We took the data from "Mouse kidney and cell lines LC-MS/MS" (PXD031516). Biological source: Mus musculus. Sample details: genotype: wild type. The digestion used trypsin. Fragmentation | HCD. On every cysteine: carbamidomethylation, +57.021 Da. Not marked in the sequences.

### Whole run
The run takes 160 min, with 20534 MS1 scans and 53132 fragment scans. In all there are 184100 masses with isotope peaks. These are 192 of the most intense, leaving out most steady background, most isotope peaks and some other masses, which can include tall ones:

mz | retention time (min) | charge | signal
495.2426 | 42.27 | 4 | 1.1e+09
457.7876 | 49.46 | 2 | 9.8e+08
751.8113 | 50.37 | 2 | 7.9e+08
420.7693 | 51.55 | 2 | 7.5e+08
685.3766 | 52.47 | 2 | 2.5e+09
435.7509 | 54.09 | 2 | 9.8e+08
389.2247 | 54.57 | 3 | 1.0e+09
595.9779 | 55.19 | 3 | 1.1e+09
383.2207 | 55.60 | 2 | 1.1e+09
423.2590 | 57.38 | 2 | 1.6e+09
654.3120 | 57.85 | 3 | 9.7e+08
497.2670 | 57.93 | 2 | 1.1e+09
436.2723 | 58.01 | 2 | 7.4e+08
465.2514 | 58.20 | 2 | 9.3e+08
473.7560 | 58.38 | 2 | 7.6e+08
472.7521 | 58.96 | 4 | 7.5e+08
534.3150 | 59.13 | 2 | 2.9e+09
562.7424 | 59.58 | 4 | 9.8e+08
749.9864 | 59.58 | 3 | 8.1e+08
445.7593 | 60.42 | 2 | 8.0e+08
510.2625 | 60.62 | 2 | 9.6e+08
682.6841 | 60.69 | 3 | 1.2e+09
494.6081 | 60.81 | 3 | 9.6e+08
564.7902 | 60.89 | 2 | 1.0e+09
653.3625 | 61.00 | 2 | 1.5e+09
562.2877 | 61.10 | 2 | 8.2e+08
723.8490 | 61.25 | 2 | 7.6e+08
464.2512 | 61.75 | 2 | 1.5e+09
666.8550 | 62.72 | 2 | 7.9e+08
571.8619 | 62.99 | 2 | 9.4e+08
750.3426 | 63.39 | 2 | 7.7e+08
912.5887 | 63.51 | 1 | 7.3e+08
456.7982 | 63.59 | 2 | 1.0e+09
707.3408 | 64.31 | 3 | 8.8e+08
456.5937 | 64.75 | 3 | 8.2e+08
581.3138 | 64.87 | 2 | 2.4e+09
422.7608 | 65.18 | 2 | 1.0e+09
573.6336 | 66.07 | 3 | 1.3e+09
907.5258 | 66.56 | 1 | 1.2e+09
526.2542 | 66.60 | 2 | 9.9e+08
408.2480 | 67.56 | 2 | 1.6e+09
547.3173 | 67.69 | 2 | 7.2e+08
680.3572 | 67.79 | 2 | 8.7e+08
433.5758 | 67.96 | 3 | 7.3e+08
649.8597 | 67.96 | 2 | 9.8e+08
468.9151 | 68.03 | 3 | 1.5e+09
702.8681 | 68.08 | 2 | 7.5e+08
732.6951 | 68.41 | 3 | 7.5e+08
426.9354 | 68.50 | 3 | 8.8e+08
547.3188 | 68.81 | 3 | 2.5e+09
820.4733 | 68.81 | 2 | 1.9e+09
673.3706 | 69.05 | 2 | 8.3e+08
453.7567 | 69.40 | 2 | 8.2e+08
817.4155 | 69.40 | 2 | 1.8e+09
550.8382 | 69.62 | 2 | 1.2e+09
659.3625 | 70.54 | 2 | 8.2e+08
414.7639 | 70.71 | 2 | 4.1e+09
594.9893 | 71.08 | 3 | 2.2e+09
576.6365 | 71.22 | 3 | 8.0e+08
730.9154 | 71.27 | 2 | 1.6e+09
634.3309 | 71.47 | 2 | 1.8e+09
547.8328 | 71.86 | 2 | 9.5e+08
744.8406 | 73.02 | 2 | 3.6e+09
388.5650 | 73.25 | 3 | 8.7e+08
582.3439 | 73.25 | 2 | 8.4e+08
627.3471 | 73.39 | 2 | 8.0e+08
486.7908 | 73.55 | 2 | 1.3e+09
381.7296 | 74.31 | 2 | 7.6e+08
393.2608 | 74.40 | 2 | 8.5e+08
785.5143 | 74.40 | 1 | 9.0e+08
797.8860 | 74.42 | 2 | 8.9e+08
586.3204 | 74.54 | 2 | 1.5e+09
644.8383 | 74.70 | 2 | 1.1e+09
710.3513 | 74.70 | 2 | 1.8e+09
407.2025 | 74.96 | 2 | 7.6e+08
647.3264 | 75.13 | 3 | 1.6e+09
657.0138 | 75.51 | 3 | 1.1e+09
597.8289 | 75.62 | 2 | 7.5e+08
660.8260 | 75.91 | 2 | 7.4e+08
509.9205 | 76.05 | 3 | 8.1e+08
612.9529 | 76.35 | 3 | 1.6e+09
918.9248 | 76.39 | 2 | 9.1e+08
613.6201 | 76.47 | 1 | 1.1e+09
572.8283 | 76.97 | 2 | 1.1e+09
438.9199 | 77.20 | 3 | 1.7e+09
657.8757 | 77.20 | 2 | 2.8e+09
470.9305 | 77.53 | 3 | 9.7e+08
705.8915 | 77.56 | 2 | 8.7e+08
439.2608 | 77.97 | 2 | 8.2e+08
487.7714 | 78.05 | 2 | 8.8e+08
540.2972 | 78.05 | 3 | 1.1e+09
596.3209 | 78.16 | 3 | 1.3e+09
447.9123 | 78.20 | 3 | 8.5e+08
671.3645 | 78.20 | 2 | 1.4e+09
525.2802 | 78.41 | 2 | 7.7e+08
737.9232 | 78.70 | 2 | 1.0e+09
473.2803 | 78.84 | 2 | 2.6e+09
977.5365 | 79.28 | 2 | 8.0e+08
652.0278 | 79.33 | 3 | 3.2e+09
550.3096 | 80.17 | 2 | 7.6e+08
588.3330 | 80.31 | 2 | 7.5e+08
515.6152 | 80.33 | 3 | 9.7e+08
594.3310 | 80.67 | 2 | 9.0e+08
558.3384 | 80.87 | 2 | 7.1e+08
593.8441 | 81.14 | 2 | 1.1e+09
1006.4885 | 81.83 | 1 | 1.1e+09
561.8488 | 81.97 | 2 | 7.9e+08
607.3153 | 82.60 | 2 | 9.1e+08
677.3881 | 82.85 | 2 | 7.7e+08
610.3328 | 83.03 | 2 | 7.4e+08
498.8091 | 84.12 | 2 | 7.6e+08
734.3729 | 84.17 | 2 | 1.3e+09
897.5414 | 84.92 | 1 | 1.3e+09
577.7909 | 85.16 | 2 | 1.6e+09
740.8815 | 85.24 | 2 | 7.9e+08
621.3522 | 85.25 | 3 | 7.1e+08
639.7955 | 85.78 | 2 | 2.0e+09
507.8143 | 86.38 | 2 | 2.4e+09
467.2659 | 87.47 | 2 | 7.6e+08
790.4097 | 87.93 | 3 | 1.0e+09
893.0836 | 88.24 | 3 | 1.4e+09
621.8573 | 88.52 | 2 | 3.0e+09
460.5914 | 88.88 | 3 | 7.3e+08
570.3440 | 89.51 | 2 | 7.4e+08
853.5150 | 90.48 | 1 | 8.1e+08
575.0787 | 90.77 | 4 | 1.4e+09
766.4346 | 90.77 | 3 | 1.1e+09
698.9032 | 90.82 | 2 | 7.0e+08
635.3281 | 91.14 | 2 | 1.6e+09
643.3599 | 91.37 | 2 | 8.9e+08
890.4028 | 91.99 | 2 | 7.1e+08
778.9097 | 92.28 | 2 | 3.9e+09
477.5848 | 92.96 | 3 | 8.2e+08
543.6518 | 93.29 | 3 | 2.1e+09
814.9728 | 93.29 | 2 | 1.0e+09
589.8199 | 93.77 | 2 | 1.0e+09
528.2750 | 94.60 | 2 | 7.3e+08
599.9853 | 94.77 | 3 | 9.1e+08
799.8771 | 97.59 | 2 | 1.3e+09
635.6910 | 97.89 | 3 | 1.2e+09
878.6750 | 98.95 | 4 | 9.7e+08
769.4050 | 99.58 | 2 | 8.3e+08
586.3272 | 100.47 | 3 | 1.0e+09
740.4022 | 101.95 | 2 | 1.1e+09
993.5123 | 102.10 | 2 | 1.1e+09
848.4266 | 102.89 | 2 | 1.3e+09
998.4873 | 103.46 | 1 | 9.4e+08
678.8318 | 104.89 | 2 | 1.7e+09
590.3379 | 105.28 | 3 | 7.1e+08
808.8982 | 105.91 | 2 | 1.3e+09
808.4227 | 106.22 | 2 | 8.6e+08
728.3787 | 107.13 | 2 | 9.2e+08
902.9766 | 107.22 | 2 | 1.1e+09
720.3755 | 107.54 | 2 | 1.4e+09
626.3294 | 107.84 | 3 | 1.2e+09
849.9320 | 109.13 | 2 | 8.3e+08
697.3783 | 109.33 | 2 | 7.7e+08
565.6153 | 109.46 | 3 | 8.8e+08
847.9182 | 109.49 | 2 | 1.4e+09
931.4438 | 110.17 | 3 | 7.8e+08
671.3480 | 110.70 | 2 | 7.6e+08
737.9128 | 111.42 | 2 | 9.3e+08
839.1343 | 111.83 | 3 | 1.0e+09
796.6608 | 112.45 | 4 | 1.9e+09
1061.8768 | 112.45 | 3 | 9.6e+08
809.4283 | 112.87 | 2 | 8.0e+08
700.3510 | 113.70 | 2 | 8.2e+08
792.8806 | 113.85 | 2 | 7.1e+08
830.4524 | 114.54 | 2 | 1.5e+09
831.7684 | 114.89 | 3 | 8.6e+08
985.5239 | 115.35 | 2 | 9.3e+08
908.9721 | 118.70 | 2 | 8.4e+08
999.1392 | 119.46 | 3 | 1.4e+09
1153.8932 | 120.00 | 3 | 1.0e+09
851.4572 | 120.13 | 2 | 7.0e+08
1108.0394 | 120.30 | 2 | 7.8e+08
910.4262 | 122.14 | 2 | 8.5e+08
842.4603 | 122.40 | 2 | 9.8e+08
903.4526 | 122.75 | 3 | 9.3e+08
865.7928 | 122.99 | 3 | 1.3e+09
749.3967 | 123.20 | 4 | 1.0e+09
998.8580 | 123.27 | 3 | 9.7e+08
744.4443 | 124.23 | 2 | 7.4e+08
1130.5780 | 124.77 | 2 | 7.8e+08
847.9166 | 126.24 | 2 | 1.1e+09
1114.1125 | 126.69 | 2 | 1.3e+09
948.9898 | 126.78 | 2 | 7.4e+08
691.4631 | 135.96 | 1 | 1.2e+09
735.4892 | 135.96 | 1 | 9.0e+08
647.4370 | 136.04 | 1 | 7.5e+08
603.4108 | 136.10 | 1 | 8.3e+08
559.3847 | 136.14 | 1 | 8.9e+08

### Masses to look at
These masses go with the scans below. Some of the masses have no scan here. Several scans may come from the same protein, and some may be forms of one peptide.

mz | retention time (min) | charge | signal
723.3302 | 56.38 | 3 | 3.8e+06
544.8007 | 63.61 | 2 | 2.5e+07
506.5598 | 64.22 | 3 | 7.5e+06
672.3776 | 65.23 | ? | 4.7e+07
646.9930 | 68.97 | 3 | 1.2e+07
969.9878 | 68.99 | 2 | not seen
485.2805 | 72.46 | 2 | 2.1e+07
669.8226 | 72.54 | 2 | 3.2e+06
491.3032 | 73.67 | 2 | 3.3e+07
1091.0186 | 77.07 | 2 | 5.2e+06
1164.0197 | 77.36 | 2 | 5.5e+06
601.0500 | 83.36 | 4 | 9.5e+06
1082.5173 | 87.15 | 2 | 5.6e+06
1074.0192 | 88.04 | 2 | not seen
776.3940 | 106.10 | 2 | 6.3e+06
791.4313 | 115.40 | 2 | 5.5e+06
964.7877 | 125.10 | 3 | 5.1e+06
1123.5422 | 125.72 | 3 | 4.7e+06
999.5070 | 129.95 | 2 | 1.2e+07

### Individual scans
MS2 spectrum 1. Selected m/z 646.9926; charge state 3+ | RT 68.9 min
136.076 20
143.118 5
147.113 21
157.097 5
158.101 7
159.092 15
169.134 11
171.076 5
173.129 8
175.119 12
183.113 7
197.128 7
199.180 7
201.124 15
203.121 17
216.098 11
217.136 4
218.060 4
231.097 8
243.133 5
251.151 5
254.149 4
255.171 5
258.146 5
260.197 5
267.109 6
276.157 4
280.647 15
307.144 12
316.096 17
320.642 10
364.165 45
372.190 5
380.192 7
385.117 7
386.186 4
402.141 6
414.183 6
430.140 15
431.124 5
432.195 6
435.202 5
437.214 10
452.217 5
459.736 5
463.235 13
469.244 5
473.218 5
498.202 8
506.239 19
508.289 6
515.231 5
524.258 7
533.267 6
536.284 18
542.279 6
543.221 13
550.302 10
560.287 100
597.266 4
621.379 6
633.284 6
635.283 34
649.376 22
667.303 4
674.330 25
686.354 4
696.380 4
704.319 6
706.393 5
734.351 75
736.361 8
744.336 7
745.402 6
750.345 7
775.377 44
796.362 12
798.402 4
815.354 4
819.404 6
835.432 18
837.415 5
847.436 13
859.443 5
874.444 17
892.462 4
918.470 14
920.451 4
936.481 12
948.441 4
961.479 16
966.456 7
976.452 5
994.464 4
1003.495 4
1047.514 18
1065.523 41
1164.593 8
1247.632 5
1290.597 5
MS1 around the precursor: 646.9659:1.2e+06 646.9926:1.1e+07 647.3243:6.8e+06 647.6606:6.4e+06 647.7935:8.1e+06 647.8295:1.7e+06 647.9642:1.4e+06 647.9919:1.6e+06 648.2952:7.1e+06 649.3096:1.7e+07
Peptide: VGIEHIGETEVTNPVGCK
Estimated probability: 99%
Peak assignments:
| m/z | ion |
|---|---|
| 560.287 | y5 |
| 364.165 | y3 |
| 775.377 | y7 |
| 1065.523 | b10 |
| 674.330 | y6 |
| 147.113 | y1 |
| 536.284 | b5 |
| 835.432 | b8 |
| 1047.514 | b10-H2O |
| 874.444 | y8 |
| 201.124 | internal VT |
| 280.647 | y5^2+ |
| 918.470 | b9-H2O |
| 463.235 | y4 |
| 307.144 | y2 |
| 936.481 | b9 |
| 169.134 | internal PV-CO |
| 216.098 | internal TN |
| 437.214 | internal GIEH |
| 231.097 | internal ET |
| 1164.593 | b11 |
| 173.129 | internal VT-CO |
| 183.113 | internal VT-H2O |
| 380.192 | internal IEH |
| 197.128 | internal PV |
| 524.258 | b10-H2O^2+ |
| 533.267 | b10^2+ |
| 267.109 | internal EH |
| 414.183 | internal PVGC |
| 508.289 | a5 |
| 459.736 | b9-H2O^2+ |
| 706.393 | b7 |
| 157.097 | b2 |
| 1247.632 | b12-H2O |
| 243.133 | internal IE |
| 1290.597 | y12 |
| 251.151 | internal HI |
| 1003.495 | y9 |
| 254.149 | internal PVG |
| 920.451 | y17^2+ |
| 218.060 | internal GC |
Likely co-fragmented peptide: EGM[+15.9949]NIVEAMER (2+, m/z 647.79): y1 175.119, y3 435.202, y4 506.239, y5 635.283, y6 734.351, y7 847.436, y8 961.479

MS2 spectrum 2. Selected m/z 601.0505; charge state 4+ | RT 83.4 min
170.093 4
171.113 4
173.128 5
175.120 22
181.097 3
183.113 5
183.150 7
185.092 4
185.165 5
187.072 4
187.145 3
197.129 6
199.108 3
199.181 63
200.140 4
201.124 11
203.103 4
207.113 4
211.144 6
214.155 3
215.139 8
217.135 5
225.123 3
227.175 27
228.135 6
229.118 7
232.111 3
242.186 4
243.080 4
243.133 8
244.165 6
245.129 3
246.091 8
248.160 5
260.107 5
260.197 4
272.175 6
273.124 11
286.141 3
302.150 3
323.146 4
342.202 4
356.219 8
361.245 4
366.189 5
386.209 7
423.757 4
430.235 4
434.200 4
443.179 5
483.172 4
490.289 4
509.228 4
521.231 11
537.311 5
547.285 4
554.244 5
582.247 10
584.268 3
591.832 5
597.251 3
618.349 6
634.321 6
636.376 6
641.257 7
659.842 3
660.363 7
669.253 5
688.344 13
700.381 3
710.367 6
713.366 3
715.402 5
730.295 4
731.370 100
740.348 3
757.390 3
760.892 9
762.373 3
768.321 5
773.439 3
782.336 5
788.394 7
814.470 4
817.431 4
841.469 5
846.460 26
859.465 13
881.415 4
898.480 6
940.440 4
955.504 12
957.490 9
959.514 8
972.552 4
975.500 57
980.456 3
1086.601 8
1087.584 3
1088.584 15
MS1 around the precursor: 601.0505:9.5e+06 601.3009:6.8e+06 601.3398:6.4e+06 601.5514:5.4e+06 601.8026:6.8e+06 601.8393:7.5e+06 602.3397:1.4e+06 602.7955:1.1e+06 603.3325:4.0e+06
Peptide: VCANHWITTTMNLKPLSGSDR
Estimated probability: 99%
Peak assignments:
| m/z | ion |
|---|---|
| 731.370 | y7 |
| 975.500 | b17-H2O^2+ |
| 175.120 | y1 |
| 859.465 | y8 |
| 521.231 | y5 |
| 273.124 | y2-NH3 |
| 582.247 | b5 |
| 760.892 | y14^2+ |
| 1086.601 | y10 |
| 634.321 | y6 |
| 710.367 | y13^2+ |
| 260.107 | b2 |
| 768.321 | b6 |
| 366.189 | y7^2+ |
| 972.552 | y9 |
| 817.431 | y15^2+ |
| 430.235 | y8^2+ |
| 881.415 | b7 |
| 434.200 | y4 |
| 509.228 | internal ANHW |
| 323.146 | internal ANH |
| 659.842 | y12^2+ |
| 584.268 | b10-NH3^2+ |
| 232.111 | a2 |
| 713.366 | y7-H2O |

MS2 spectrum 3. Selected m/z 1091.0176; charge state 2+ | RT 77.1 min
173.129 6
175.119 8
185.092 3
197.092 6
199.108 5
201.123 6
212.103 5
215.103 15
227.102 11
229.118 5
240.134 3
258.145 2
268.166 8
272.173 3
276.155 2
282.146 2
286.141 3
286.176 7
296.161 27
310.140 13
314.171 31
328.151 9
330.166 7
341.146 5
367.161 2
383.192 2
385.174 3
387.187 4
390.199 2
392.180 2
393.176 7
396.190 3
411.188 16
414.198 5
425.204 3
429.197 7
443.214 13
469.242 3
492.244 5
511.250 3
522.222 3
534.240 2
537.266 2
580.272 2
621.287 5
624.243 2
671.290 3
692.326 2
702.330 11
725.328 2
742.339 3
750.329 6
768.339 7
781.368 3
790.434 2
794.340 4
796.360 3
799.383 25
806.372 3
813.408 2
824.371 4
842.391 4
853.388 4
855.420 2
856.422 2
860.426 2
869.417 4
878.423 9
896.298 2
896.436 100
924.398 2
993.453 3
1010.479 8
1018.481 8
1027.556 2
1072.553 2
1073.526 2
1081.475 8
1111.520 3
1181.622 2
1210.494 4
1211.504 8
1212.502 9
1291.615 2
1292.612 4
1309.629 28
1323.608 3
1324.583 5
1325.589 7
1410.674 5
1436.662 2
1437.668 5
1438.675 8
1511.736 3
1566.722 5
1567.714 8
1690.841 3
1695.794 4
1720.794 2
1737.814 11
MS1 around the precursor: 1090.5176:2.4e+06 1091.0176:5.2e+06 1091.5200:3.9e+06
Peptide: GSPNEKELIESAEGICSSDR with an M+3 precursor
Estimated probability: 50%
Peak assignments:
| m/z | ion |
|---|---|
| 1212.502 | y11 13C2 |
| 1211.504 | y11 13C |
| 1438.675 | y13 13C2 |
| 1081.475 | y10 |
| 175.119 | y1 |
| 1437.668 | y13 13C |
| 794.340 | y7 |
| 1210.494 | y11 |
| 742.339 | b7 |
| 1323.608 | y12 |
| 993.453 | b19-H2O^2+ |
| 624.243 | y5 |
| 856.422 | b8 13C |
| 1436.662 | y13 |
| 855.420 | b8 |

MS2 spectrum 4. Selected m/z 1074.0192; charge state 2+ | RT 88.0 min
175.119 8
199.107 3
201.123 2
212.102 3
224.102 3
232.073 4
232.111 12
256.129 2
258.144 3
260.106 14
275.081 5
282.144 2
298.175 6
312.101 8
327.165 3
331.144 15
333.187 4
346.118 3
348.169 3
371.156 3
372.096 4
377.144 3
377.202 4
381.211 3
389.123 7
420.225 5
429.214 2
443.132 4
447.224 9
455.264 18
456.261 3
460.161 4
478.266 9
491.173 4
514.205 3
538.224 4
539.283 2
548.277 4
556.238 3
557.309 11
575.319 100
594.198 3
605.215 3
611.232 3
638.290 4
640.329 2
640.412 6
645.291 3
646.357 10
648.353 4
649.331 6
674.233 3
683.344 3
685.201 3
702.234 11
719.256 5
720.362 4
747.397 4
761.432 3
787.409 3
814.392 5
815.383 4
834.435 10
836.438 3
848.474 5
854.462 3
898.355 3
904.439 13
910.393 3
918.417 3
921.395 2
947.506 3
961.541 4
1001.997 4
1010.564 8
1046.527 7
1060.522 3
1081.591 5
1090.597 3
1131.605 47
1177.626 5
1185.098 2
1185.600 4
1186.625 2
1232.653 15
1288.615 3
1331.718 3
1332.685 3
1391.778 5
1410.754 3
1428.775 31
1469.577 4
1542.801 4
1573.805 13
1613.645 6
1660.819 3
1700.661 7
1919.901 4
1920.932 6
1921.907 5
Peptide: CVACNNPVTPSLSTAPPSFK
Estimated probability: 99%
Peak assignments:
| m/z | ion |
|---|---|
| 575.319 | y5 |
| 1131.605 | y11 |
| 1428.775 | y14 |
| 331.144 | b3 |
| 1232.653 | y12 |
| 260.106 | b2 |
| 232.111 | a2 |
| 557.309 | y5-H2O |
| 702.234 | b6-NH3 |
| 834.435 | y8 |
| 646.357 | y6 |
| 478.266 | y4 |
| 389.123 | internal CNN |
| 298.175 | internal PVT |
| 719.256 | b6 |
| 275.081 | internal CN |
| 460.161 | internal ACNN |
| 232.073 | internal AC |
| 1542.801 | y15 |
| 491.173 | b4 |
| 747.397 | y7 |
| 605.215 | b5 |
| 212.102 | internal NP |
| 898.355 | b8-NH3 |
| 1331.718 | y13 |
| 1410.754 | y14-H2O |
| 346.118 | internal ACN |
| 199.107 | internal TP |
| 381.211 | y3 |
| 429.214 | internal PPSF |
| 282.144 | internal PPS |
| 201.123 | internal VT |

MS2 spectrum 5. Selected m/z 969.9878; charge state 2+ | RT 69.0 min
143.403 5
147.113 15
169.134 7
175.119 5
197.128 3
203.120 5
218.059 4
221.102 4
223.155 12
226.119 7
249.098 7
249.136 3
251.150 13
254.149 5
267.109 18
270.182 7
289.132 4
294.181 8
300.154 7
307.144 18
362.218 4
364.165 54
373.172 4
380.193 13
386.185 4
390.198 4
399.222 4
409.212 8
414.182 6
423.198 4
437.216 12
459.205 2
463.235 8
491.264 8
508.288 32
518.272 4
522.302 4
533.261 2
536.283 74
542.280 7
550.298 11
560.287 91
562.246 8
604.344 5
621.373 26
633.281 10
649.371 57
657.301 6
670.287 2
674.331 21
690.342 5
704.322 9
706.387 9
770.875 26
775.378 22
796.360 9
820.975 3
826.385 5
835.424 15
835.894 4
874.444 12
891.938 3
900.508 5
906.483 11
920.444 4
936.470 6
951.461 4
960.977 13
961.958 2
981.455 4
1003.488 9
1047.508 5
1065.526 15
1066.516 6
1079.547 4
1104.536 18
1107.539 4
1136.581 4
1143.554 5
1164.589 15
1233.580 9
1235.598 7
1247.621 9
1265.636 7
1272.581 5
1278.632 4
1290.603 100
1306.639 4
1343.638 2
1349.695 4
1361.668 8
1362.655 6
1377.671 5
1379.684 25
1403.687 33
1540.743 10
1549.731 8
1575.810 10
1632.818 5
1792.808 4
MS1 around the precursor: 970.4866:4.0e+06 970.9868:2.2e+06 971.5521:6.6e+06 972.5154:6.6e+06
The same neutral mass as scan 1, in a different charge state and at about the same time. Recurring here: scan 1's y4, y5, y6, y7, y8, y9, y12 and y17^2+.
Peptide: VGIEHIGETEVTNPVGCK
Estimated probability: 99%
Peak assignments:
| m/z | ion |
|---|---|
| 1290.603 | y12 |
| 560.287 | y5 |
| 536.283 | b5 |
| 649.371 | b6 |
| 364.165 | y3 |
| 1403.687 | y13 |
| 508.288 | a5 |
| 621.373 | a6 |
| 770.875 | y14^2+ |
| 1379.684 | b13 |
| 775.378 | y7 |
| 674.331 | y6 |
| 307.144 | y2 |
| 267.109 | internal EH |
| 1104.536 | y10 |
| 835.424 | b8 |
| 1065.526 | b10 |
| 1164.589 | b11 |
| 147.113 | y1 |
| 380.193 | internal IEH |
| 251.150 | internal HI |
| 960.977 | prec-H2O^2+ |
| 874.444 | y8 |
| 223.155 | internal HI-CO |
| 437.216 | internal GIEH |
| 1575.810 | b15 |
| 1540.743 | y14 |
| 1233.580 | y11 |
| 1247.621 | b12-H2O |
| 1003.488 | y9 |
| 706.387 | b7 |
| 463.235 | y4 |
| 1361.668 | b13-H2O |
| 169.134 | internal PV-CO |
| 1265.636 | b12 |
| 249.098 | internal EH-H2O |
| 270.182 | b3 |
| 300.154 | internal GIE |
| 414.182 | internal PVGC |
| 936.470 | b9 |
| 657.301 | y6-NH3 |
| 1362.655 | b13-NH3 |
| 1272.581 | y12-H2O |
| 826.385 | y15-H2O^2+ |
| 1047.508 | b10-H2O |
| 254.149 | internal PVG |
| 1632.818 | b16 |
| 690.342 | b13^2+ |
| 399.222 | b4 |
| 518.272 | b5-H2O |
| 920.444 | y17^2+ |
| 218.059 | internal GC |
| 289.132 | y2-H2O |
| 891.938 | y16^2+ |
| 197.128 | internal PV |
| 533.261 | b10^2+ |
| 459.205 | internal ETEV |

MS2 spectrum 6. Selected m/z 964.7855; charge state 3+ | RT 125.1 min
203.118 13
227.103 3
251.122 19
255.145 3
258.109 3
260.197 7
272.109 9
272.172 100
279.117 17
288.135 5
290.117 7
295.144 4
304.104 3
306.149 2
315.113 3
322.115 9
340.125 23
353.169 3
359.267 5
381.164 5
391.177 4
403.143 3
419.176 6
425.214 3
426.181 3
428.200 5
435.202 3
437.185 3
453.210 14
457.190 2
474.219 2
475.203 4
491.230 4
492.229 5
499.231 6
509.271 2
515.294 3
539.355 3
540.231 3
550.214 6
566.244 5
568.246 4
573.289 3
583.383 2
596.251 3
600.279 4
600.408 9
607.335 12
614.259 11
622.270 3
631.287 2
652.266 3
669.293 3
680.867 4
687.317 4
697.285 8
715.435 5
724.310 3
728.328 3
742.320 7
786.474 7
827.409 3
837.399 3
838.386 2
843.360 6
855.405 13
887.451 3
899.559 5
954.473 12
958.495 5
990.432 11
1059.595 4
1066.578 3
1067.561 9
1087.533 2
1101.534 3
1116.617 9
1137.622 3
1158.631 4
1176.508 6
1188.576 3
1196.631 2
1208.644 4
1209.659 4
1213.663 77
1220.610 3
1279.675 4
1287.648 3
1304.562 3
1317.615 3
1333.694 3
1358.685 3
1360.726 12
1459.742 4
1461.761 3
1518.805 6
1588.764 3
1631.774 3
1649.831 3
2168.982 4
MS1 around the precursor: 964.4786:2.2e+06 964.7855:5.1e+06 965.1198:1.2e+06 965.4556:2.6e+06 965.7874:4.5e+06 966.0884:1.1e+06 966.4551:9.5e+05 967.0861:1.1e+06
Peptide: DSHIFQDFWQETAESLNTLDKDPR
Estimated probability: 99%
Peak assignments:
| m/z | ion |
|---|---|
| 272.172 | y2 |
| 340.125 | b3 |
| 453.210 | b4 |
| 990.432 | b8 |
| 322.115 | b3-H2O |
| 843.360 | b7 |
| 1176.508 | b9 |
| 958.495 | y8 |
| 600.279 | b5 |
| 1459.742 | y13 |
| 728.328 | b6 |
| 255.145 | y2-NH3 |
| 1304.562 | b10 |
| 1358.685 | y12 |
| 425.214 | a4 |
| 435.202 | b4-H2O |
| 1287.648 | y11 |
| 515.294 | y4 |
| 1588.764 | y14 |
Likely co-fragmented peptide: FMMGTFPGCLADQIVLK (2+, m/z 964.48): y2 260.197, b2 279.117, y3 359.267, y5 600.408, y6 715.435, y7 786.474, y8 899.559, y11 1213.663, y12 1360.726, y14 1518.805, y15 1649.831

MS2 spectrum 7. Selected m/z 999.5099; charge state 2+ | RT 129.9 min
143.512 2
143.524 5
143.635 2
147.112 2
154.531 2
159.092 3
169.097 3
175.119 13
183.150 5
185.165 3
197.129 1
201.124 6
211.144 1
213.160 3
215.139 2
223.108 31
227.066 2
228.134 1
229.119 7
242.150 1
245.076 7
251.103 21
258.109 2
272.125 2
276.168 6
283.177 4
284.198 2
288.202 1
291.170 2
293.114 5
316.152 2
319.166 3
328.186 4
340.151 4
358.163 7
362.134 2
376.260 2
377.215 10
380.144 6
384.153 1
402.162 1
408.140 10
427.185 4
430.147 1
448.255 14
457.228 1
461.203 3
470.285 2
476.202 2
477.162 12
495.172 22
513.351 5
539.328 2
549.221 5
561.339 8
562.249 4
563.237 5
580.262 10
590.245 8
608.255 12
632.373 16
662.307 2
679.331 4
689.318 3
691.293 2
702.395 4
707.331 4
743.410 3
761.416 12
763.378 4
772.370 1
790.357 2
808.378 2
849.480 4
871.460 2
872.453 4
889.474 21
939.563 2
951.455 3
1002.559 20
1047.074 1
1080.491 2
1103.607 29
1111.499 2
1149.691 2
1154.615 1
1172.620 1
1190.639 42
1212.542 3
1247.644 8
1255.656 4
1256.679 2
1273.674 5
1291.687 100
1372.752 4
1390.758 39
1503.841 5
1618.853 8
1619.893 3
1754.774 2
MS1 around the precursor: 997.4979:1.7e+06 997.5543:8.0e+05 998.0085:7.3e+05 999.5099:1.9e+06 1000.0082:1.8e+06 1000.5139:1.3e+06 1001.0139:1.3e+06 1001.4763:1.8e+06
Peptide: SYEDLVTSTLQEALATTR
Estimated probability: 99%
Peak assignments:
| m/z | ion |
|---|---|
| 1291.687 | y12 |
| 1190.639 | y11 |
| 1390.758 | y13 |
| 223.108 | a2 |
| 1103.607 | y10 |
| 495.172 | b4 |
| 251.103 | b2 |
| 889.474 | y8 |
| 1002.559 | y9 |
| 632.373 | y6 |
| 448.255 | y4 |
| 175.119 | y1 |
| 761.416 | y7 |
| 608.255 | b5 |
| 477.162 | b4-H2O |
| 580.262 | a5 |
| 377.215 | y3 |
| 408.140 | internal YED |
| 1618.853 | y15 |
| 561.339 | y5 |
| 590.245 | b5-H2O |
| 358.163 | internal EDL |
| 229.119 | internal DL |
| 245.076 | internal ED |
| 276.168 | y2 |
| 201.124 | internal VT |
| 380.144 | b3 |
| 293.114 | internal YE |
| 1503.841 | y14 |
| 1273.674 | y12-H2O |
| 707.331 | b6 |
| 328.186 | internal DLV |
| 1372.752 | y13-H2O |
| 872.453 | y8-NH3 |
| 679.331 | a6 |
| 340.151 | internal EDL-H2O |
| 689.318 | b6-H2O |
| 213.160 | internal LV |
| 185.165 | internal LV-CO |
| 743.410 | y7-H2O |
| 215.139 | internal TL |
| 227.066 | internal ED-H2O |
| 790.357 | b7-H2O |
| 258.109 | internal QE |
| 808.378 | b7 |
| 871.460 | y8-H2O |
| 362.134 | b3-H2O |
| 197.129 | internal TL-H2O |
| 1172.620 | y11-H2O |
| 457.228 | internal EDLV |
| 242.150 | internal LQ |

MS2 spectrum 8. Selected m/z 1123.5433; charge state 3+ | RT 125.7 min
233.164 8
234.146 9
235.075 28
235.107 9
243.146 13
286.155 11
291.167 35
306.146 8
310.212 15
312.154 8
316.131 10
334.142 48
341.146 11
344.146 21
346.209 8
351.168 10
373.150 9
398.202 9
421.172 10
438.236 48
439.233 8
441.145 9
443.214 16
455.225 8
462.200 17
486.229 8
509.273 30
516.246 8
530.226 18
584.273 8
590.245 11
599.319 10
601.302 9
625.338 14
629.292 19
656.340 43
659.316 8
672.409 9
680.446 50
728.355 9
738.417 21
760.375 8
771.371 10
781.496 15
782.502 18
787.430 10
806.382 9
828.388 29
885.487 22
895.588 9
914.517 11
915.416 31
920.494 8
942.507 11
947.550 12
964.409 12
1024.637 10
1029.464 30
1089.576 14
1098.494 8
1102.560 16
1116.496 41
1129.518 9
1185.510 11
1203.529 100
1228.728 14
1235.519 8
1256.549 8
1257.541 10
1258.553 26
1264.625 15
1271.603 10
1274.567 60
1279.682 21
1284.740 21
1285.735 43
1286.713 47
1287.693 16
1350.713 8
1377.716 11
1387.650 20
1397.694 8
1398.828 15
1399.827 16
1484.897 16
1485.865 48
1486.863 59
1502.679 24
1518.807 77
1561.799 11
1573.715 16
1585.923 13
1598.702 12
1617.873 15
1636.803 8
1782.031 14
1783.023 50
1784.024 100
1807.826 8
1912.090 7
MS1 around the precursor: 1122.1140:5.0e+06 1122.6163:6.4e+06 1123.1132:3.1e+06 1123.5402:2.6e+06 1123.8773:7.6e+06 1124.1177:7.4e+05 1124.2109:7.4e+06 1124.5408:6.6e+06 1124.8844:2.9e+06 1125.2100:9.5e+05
Peptide: GENKPVLFGFGSGTGLSFADLASSNSGDFAFGSK
Estimated probability: 99%
Peak assignments:
| m/z | ion |
|---|---|
| 1203.529 | y12 |
| 1274.567 | y13 |
| 438.236 | y4 |
| 656.340 | y6 |
| 1116.496 | y11 |
| 291.167 | y3 |
| 915.416 | y9 |
| 1029.464 | y10 |
| 509.273 | y5 |
| 828.388 | y8 |
| 1502.679 | y15 |
| 885.487 | b8 |
| 738.417 | b7 |
| 1387.650 | y14 |
| 1573.715 | y16 |
| 310.212 | internal PVL |
| 625.338 | b6 |
| 1089.576 | b10 |
| 1185.510 | y12-H2O |
| 914.517 | a9 |
| 942.507 | b9 |
| 1561.799 | b16 |
| 771.371 | y7 |
| 1257.541 | y13-NH3 |
| 421.172 | internal SFAD |
| 234.146 | y2 |
| 1807.826 | y18 |
| 306.146 | internal SFA |
| 1256.549 | y13-H2O |
| 1098.494 | y11-H2O |
Likely co-fragmented peptide: M[+15.9949]SVQPTVSLGGFEITPPVVLR (2+, m/z 1122.12): b2 235.075, b3 334.142, b4 462.200, y6 680.446, y7 781.496, y12 1284.740

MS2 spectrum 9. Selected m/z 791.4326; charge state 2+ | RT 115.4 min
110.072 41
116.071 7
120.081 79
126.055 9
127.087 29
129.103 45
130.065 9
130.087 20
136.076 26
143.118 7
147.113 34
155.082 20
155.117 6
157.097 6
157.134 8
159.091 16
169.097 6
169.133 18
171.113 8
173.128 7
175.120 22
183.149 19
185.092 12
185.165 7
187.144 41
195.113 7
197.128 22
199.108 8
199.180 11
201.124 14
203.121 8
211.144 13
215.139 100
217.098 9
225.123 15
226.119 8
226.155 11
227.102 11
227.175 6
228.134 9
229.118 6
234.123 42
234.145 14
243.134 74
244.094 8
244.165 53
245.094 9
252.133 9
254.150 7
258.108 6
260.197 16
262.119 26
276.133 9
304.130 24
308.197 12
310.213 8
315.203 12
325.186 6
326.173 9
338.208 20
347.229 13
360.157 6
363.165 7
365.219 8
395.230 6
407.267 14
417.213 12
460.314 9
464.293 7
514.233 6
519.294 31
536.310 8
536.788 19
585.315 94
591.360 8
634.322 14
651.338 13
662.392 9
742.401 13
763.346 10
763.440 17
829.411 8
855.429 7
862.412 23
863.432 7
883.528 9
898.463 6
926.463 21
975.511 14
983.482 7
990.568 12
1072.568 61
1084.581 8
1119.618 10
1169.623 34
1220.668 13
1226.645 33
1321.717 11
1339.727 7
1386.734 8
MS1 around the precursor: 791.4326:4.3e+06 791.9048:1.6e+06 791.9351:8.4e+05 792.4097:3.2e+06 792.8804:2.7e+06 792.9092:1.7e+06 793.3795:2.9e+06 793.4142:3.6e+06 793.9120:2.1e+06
Peptide: ELLGPPLVEN[+0.9840]GFAPK
Estimated probability: 99%
Peak assignments:
| m/z | ion |
|---|---|
| 215.139 | a2 |
| 585.315 | y11^2+ |
| 120.081 | immonium F |
| 243.134 | b2 |
| 1072.568 | y10 |
| 244.165 | y2 |
| 129.103 | y1-H2O |
| 1169.623 | y11 |
| 147.113 | y1 |
| 1226.645 | y12 |
| 519.294 | y5 |
| 127.087 | internal GP-CO |
| 338.208 | b3-H2O |
| 155.082 | internal GP |
| 130.087 | y1-NH3 |
| 536.788 | y10^2+ |
| 183.149 | internal PL-CO |
| 225.123 | b2-H2O |
| 975.511 | y9 |
| 407.267 | internal PPLV |
| 634.322 | y6 |
| 201.124 | internal VE-CO |
| 651.338 | internal PPLVEN[+0.9840] |
| 211.144 | internal PL |
| 308.197 | internal PPL |
| 315.203 | y3 |
| 226.155 | y2-H2O |
| 199.180 | internal LL-CO |
| 1321.717 | y13-H2O |
| 276.133 | internal GFA |
| 252.133 | internal GPP |
| 310.213 | internal PLV |
| 171.113 | internal LG |
| 536.310 | internal PPLVE |
| 365.219 | internal LGPP |
| 1339.727 | y13 |
| 195.113 | internal PP |
| 143.118 | internal LG-CO |
| 227.175 | internal LL |
| 169.097 | internal AP |
| 229.118 | internal VE |
| 395.230 | b4-H2O |

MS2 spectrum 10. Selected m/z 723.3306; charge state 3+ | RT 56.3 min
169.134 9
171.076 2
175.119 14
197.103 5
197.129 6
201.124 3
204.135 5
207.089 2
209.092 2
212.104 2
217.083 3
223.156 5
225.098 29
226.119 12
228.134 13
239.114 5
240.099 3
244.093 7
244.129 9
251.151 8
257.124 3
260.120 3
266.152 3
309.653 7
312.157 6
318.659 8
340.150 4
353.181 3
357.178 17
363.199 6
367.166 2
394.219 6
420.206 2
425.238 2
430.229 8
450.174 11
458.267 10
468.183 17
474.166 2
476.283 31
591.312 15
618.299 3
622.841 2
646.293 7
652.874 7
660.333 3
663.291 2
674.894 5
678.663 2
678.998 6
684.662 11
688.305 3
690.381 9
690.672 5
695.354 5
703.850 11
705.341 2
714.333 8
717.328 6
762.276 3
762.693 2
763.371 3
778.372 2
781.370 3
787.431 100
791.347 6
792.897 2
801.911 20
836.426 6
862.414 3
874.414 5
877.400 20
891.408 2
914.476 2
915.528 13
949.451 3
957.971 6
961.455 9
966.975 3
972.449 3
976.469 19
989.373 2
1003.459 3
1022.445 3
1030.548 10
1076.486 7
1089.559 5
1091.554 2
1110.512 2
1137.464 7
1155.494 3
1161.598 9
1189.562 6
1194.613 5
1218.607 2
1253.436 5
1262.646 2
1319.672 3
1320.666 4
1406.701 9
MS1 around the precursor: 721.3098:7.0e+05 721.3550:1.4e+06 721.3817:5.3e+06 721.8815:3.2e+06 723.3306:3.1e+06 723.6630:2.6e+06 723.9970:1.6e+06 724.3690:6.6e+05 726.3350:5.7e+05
Peptide: HSSSS[+79.9663]PVSGTMDKPVDLSTR
Estimated probability: 95%
Peak assignments:
| m/z | ion |
|---|---|
| 787.431 | y7 |
| 476.283 | y4 |
| 225.098 | b2 |
| 801.911 | y15^2+ |
| 468.183 | b5-H3PO4 |
| 591.312 | y5 |
| 175.119 | y1 |
| 915.528 | y8 |
| 703.850 | y13^2+ |
| 458.267 | y8^2+ |
| 1030.548 | y9 |
| 1406.701 | y13 |
| 1161.598 | y10 |
| 244.129 | internal DK |
| 690.381 | y6 |
| 169.134 | internal PV-CO |
| 717.328 | prec-H2O^3+ |
| 363.199 | y3 |
| 394.219 | y7^2+ |
| 197.129 | internal PV |
| 312.157 | internal PVD |
| 836.426 | y16-H3PO4^2+ |
| 690.672 | prec-H3PO4^3+ |
| 197.103 | a2 |
| 1253.436 | b12 |
| 1320.666 | y12 13C |
| 1319.672 | y12 |
| 762.276 | b7 |
| 201.124 | internal LS |
| 660.333 | y12^2+ |
| 972.449 | y18^2+ |
| 966.975 | y19-H3PO4^2+ |
| 207.089 | b2-H2O |
| 425.238 | internal PVDL |
| 989.373 | b10-H2O |
| 1262.646 | y11 |
| 792.897 | y15-H2O^2+ |

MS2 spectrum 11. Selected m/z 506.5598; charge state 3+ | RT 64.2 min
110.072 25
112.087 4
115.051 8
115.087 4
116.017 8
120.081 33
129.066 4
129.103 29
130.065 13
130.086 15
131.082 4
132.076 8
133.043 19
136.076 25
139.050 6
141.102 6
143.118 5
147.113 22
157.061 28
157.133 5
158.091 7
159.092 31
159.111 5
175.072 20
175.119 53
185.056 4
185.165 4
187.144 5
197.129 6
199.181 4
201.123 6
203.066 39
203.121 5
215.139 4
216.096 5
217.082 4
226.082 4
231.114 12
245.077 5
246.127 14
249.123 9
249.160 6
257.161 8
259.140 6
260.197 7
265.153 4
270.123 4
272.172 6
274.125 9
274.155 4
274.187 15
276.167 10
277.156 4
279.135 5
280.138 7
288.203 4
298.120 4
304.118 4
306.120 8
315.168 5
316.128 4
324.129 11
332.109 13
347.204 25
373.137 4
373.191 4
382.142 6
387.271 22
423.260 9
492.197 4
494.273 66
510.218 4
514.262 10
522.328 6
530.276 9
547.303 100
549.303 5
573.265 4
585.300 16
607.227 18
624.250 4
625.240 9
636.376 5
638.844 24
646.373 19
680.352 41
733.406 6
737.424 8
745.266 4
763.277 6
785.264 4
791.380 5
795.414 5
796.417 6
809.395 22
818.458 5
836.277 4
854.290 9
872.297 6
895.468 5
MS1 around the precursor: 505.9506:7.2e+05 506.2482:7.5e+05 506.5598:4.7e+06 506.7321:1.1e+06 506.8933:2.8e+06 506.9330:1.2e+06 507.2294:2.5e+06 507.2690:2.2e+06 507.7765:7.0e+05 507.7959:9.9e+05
Peptide: EGHWDCSVCLVR
Estimated probability: 99%
Peak assignments:
| m/z | ion |
|---|---|
| 547.303 | y4 |
| 175.119 | y1 |
| 159.092 | immonium W |
| 110.072 | immonium H |
| 387.271 | y3 |
| 133.043 | immonium C(cam) |
| 646.373 | y5 |
| 607.227 | b5-H2O |
| 274.187 | y2 |
| 324.129 | b3 |
| 625.240 | b5 |
| 854.290 | b7-H2O |
| 530.276 | y4-NH3 |
| 306.120 | b3-H2O |
| 257.161 | y2-NH3 |
| 158.091 | y1-NH3 |
| 872.297 | b7 |
| 733.406 | y6 |
| 304.118 | b5-H2O^2+ |
| 112.087 | immonium R-NH3 |
| 785.264 | b6 |
| 373.191 | internal VCL |
| 492.197 | b4-H2O |
| 274.155 | y4^2+ |
| 510.218 | b4 |
Likely co-fragmented peptide: SDEWFATR (2+, m/z 506.23): b2 203.066, y2 276.167, b3 332.109, y3 347.204, y4 494.273, y5 680.352, y6 809.395

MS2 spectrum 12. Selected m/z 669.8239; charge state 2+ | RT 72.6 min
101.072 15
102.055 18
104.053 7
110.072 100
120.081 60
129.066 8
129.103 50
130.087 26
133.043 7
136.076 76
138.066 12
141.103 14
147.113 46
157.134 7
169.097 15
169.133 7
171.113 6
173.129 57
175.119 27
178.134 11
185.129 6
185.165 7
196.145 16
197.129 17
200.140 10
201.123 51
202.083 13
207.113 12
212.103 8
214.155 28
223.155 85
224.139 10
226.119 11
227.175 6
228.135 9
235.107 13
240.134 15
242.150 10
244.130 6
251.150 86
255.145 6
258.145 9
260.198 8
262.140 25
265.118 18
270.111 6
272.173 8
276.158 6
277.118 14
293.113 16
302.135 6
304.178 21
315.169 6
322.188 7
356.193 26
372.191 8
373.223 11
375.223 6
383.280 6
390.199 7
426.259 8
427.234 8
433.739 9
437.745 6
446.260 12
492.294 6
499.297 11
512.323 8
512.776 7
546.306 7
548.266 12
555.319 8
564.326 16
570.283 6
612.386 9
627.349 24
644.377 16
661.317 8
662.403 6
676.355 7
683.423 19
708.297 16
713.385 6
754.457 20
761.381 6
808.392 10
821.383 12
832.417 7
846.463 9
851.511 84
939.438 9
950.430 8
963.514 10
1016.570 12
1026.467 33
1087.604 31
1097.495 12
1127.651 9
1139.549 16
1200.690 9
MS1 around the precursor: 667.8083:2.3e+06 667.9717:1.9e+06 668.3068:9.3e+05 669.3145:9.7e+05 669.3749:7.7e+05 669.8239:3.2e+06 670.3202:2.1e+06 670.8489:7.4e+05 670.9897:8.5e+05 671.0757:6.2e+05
Peptide: QLFELCGTNEK
Estimated probability: 99%
Peak assignments:
| m/z | ion |
|---|---|
| 120.081 | immonium F |
| 129.103 | y1-H2O |
| 147.113 | y1 |
| 214.155 | a2 |
| 130.087 | y1-NH3 |
| 102.055 | immonium E |
| 708.297 | y6 |
| 101.072 | a1 |
| 1097.495 | y9 |
| 821.383 | y7 |
| 548.266 | y5 |
| 242.150 | b2 |
| 224.139 | b2-H2O |
| 258.145 | y2-H2O |
| 661.317 | prec-NH3^2+ |
| 950.430 | y8 |
| 372.191 | b3-NH3 |
| 390.199 | y3 |
| 133.043 | immonium C(cam) |
| 276.158 | y2 |

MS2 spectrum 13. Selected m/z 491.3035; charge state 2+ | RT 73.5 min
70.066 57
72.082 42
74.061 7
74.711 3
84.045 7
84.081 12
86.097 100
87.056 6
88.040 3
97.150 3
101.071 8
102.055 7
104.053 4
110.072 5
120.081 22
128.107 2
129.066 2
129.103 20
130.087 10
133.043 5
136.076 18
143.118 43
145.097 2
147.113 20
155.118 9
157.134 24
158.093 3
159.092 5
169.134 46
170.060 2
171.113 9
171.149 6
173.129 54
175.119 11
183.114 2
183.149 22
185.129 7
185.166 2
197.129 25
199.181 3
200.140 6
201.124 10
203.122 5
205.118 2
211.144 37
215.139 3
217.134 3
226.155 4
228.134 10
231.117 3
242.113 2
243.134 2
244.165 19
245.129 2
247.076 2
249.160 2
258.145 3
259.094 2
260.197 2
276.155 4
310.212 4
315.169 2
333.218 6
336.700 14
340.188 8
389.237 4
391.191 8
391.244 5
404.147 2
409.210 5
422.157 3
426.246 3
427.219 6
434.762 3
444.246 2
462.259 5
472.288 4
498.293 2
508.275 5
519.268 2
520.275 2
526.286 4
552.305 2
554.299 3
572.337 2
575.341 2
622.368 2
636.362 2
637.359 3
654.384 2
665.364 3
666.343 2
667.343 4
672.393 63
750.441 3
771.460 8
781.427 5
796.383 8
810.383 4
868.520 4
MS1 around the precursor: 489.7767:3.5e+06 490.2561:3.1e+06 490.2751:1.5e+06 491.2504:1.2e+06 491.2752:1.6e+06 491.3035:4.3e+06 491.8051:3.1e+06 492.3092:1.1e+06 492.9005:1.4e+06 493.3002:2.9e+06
Peptide: LPVPLESVK
Estimated probability: 99%
Peak assignments:
| m/z | ion |
|---|---|
| 86.097 | immonium L/I |
| 672.393 | y6 |
| 70.066 | immonium P |
| 169.134 | internal PV-CO |
| 72.082 | immonium V |
| 211.144 | b2 |
| 197.129 | internal PV |
| 183.149 | a2 |
| 147.113 | y1 |
| 129.103 | y1-H2O |
| 336.700 | y6^2+ |
| 84.081 | immonium K-NH3 |
| 130.087 | y1-NH3 |
| 771.460 | y7 |
| 340.188 | internal PLE |
| 84.045 | immonium E-H2O |
| 102.055 | immonium E |
| 333.218 | y3 |
| 427.219 | internal PLES |
| 462.259 | y4 |
| 526.286 | internal PLESV |
| 868.520 | y8 |
| 310.212 | b3 |
| 426.246 | y8-NH3^2+ |
| 215.139 | internal LE-CO |
| 434.762 | y8^2+ |
| 575.341 | y5 |
| 444.246 | y4-H2O |
| 654.384 | y6-H2O |
| 243.134 | internal LE |

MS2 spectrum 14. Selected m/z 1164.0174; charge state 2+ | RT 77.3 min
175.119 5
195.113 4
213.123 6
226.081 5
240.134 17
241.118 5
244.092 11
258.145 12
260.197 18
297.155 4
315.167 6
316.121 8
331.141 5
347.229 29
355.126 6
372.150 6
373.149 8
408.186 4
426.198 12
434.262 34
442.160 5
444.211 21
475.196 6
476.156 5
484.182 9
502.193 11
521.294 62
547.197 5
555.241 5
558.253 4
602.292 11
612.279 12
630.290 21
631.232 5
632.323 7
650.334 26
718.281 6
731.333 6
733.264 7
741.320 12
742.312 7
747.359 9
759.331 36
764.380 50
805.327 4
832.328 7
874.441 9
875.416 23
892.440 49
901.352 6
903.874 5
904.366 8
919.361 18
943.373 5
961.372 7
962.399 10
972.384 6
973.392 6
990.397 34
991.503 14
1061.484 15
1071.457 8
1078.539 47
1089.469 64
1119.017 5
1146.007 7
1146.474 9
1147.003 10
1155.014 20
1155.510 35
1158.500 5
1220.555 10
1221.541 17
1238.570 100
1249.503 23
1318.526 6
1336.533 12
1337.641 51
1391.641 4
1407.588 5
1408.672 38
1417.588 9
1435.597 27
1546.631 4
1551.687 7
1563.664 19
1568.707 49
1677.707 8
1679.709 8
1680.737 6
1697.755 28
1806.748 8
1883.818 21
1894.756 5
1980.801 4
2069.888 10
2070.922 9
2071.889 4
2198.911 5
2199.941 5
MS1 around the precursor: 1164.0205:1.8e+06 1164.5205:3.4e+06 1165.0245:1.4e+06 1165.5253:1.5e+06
Peptide: KEGEWECAVCSVQNESSSLK
Estimated probability: 99%
Peak assignments:
| m/z | ion |
|---|---|
| 1238.570 | y11 |
| 1089.469 | b9 |
| 521.294 | y5 |
| 1337.641 | y12 |
| 764.380 | y7 |
| 1568.707 | y14 |
| 892.440 | y8 |
| 1078.539 | y10 |
| 1408.672 | y13 |
| 759.331 | b6 |
| 1155.510 | prec-NH3^2+ |
| 990.397 | b8 |
| 434.262 | y4 |
| 347.229 | y3 |
| 1697.755 | y15 |
| 1435.597 | b12 |
| 650.334 | y6 |
| 875.416 | y8-NH3 |
| 1249.503 | b10 |
| 630.290 | b5 |
| 444.211 | b4 |
| 1883.818 | y16 |
| 1155.014 | prec-H2O^2+ |
| 1563.664 | b13 |
| 260.197 | y2 |
| 919.361 | b7 |
| 1221.541 | y11-NH3 |
| 240.134 | b2-H2O |
| 991.503 | y9 |
| 258.145 | b2 |
| 741.320 | b6-H2O |
| 1336.533 | b11 |
| 426.198 | b4-H2O |
| 612.279 | b5-H2O |
| 244.092 | internal NE |
| 602.292 | a5 |
| 502.193 | internal EGEW |
| 1220.555 | y11-H2O |
| 962.399 | a8 |
| 2069.888 | y18 |
| 1417.588 | b12-H2O |
| 747.359 | y7-NH3 |
| 1806.748 | b15 |
| 1071.457 | b9-H2O |
| 1677.707 | b14 |
| 373.149 | internal GEW |
| 1551.687 | y14-NH3 |
| 632.323 | y6-H2O |
| 742.312 | b6-NH3 |
| 1680.737 | y15-NH3 |
| 475.196 | internal CSVQ |
| 731.333 | a6 |
| 901.352 | b7-H2O |
| 315.167 | b3 |
| 1318.526 | b11-H2O |
| 372.150 | internal QNE |
| 973.392 | b8-H2O 13C |
| 972.384 | b8-H2O |
| 331.141 | internal CAV |
| 903.874 | b15^2+ |
| 226.081 | internal NE-H2O |
| 2198.911 | y19 |
| 241.118 | b2-NH3 |
| 547.197 | internal WECA |
| 1546.631 | b13-NH3 |
| 1391.641 | y13-NH3 |
| 297.155 | b3-H2O |
| 1980.801 | b17 |

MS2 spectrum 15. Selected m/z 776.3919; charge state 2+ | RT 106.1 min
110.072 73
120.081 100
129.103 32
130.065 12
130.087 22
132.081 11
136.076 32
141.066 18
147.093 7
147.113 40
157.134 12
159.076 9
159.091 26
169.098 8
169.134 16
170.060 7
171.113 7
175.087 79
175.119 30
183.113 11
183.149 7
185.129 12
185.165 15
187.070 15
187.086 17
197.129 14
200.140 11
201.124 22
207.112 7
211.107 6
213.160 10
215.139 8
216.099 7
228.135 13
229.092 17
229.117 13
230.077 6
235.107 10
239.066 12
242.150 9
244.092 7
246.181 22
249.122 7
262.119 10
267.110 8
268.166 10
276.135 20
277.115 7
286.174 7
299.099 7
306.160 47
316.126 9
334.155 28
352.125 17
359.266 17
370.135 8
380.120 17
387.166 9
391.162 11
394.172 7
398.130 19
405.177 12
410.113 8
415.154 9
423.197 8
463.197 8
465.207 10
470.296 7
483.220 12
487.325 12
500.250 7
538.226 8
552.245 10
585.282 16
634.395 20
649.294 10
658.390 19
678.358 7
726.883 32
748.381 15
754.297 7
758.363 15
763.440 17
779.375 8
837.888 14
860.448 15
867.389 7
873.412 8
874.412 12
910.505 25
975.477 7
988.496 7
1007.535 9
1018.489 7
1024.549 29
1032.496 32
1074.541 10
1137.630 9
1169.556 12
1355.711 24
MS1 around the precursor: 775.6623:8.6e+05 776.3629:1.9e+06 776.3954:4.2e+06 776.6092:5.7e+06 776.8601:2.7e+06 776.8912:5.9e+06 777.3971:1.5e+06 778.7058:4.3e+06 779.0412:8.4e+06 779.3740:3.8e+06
Peptide: ADGGNLNFEFQIVK
Estimated probability: 99%
Peak assignments:
| m/z | ion |
|---|---|
| 120.081 | immonium F |
| 147.113 | y1 |
| 129.103 | y1-H2O |
| 1024.549 | y8 |
| 910.505 | y7 |
| 246.181 | y2 |
| 130.087 | y1-NH3 |
| 634.395 | y5 |
| 398.130 | b5-NH3 |
| 229.092 | internal GGN |
| 359.266 | y3 |
| 763.440 | y6 |
| 187.070 | b2 |
| 405.177 | internal EFQ |
| 487.325 | y4 |
| 391.162 | internal NFE |
| 552.245 | internal FEFQ |
| 387.166 | a5 |
| 159.076 | a2 |
| 1137.630 | y9 |
| 415.154 | b5 |
| 244.092 | b3 |
| 470.296 | y4-NH3 |
| 216.099 | a3 |
| 230.077 | internal DGG |

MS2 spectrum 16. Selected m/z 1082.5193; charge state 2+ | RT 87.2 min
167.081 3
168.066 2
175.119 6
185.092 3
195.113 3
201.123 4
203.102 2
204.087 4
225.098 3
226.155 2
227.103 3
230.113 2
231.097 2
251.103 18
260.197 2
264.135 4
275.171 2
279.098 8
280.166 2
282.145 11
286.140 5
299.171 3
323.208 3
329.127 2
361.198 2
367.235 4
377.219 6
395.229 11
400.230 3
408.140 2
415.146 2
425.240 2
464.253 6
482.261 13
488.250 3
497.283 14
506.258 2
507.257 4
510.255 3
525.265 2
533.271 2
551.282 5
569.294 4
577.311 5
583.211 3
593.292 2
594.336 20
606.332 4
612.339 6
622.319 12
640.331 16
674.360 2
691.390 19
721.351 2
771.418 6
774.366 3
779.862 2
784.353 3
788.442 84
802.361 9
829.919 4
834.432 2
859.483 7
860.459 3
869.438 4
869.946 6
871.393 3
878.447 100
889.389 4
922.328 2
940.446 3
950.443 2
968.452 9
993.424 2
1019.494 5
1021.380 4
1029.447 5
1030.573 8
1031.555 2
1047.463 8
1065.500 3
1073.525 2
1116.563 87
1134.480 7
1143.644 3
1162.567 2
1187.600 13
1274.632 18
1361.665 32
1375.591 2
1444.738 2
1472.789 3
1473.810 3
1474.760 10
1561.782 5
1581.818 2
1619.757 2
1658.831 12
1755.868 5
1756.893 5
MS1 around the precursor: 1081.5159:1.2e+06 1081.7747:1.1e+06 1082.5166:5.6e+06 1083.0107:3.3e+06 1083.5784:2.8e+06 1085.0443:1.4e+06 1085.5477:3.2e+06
Peptide: DYEPPSLSSAPCAPPPPPQR with an M+1 precursor
Estimated probability: 90%
Peak assignments:
| m/z | ion |
|---|---|
| 878.447 | y17^2+ |
| 1116.563 | y10 |
| 788.442 | y7 |
| 1361.665 | y13 |
| 594.336 | y5 |
| 691.390 | y6 |
| 251.103 | a2 |
| 1274.632 | y12 |
| 497.283 | y4 |
| 1187.600 | y11 |
| 482.261 | internal PPSLS |
| 1658.831 | y16 |
| 282.145 | internal PPS |
| 395.229 | internal PPSL |
| 1474.760 | y14 |
| 802.361 | b7 |
| 279.098 | b2 |
| 1047.463 | b10 |
| 859.483 | y8 |
| 869.946 | y17-H2O^2+ 13C |
| 771.418 | y7-NH3 |
| 175.119 | y1 |
| 1561.782 | y15 |
| 577.311 | y5-NH3 |
| 1029.447 | b10-H2O |
| 569.294 | internal PPSLSS |
| 201.123 | internal SL |
| 869.438 | y17-H2O^2+ |
| 889.389 | b8 |
| 264.135 | internal PPS-H2O |
| 829.919 | y16^2+ |
| 784.353 | b7-H2O |
| 227.103 | internal EP |
| 400.230 | y3 |
| 195.113 | internal PP |
| 167.081 | internal PS-H2O |
| 185.092 | internal PS |
| 774.366 | a7 |
| 408.140 | b3 |
| 329.127 | internal APC |
| 1375.591 | b13 |
| 674.360 | y6-NH3 |

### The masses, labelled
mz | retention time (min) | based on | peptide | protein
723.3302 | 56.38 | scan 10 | HSSSS[+79.9663]PVSGTMDKPVDLSTR | Ranbp2
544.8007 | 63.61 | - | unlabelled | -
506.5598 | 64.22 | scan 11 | EGHWDCSVCLVR | Ranbp2
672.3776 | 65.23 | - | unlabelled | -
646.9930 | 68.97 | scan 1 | VGIEHIGETEVTNPVGCK | Ranbp2
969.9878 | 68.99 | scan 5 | VGIEHIGETEVTNPVGCK | Ranbp2
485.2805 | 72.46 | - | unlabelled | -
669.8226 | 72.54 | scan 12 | QLFELCGTNEK | Rnf213
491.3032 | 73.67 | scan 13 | LPVPLESVK | Ranbp2
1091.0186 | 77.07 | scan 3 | GSPNEKELIESAEGICSSDR with an M+3 precursor (uncertain) | Rnf213, if the peptide is right
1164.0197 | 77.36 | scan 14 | KEGEWECAVCSVQNESSSLK | Ranbp2
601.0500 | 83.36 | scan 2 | VCANHWITTTMNLKPLSGSDR | Ranbp2
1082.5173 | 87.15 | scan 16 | DYEPPSLSSAPCAPPPPPQR with an M+1 precursor | Afdn
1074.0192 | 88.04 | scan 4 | CVACNNPVTPSLSTAPPSFK | Ranbp2
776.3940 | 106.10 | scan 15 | ADGGNLNFEFQIVK | Ranbp2
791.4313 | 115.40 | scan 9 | ELLGPPLVEN[+0.9840]GFAPK | Ranbp2
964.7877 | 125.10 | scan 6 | DSHIFQDFWQETAESLNTLDKDPR | Rnf213
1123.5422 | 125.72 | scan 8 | GENKPVLFGFGSGTGLSFADLASSNSGDFAFGSK | Ranbp2
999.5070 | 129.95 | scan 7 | SYEDLVTSTLQEALATTR | Rnf213

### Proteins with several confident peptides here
- Scans 1, 2, 4, 5, 8, 9, 10, 11, 13, 14 and 15: 10 peptides of E3 SUMO-protein ligase RanBP2 (Ranbp2, Q9ERU9). These scans cover residues 735-743, 1331-1344, 1379-1393, 1411-1422, 1518-1537, 1617-1636, 1920-1940, 2610-2627, 2637-2656 and 2667-2700 of its 3053 residues.
- Scans 6, 7 and 12: 3 peptides of E3 ubiquitin-protein ligase RNF213 (Rnf213, E9Q555). These scans cover residues 865-882, 1036-1046 and 1205-1228 of its 5148 residues. Scan 3 may belong here too.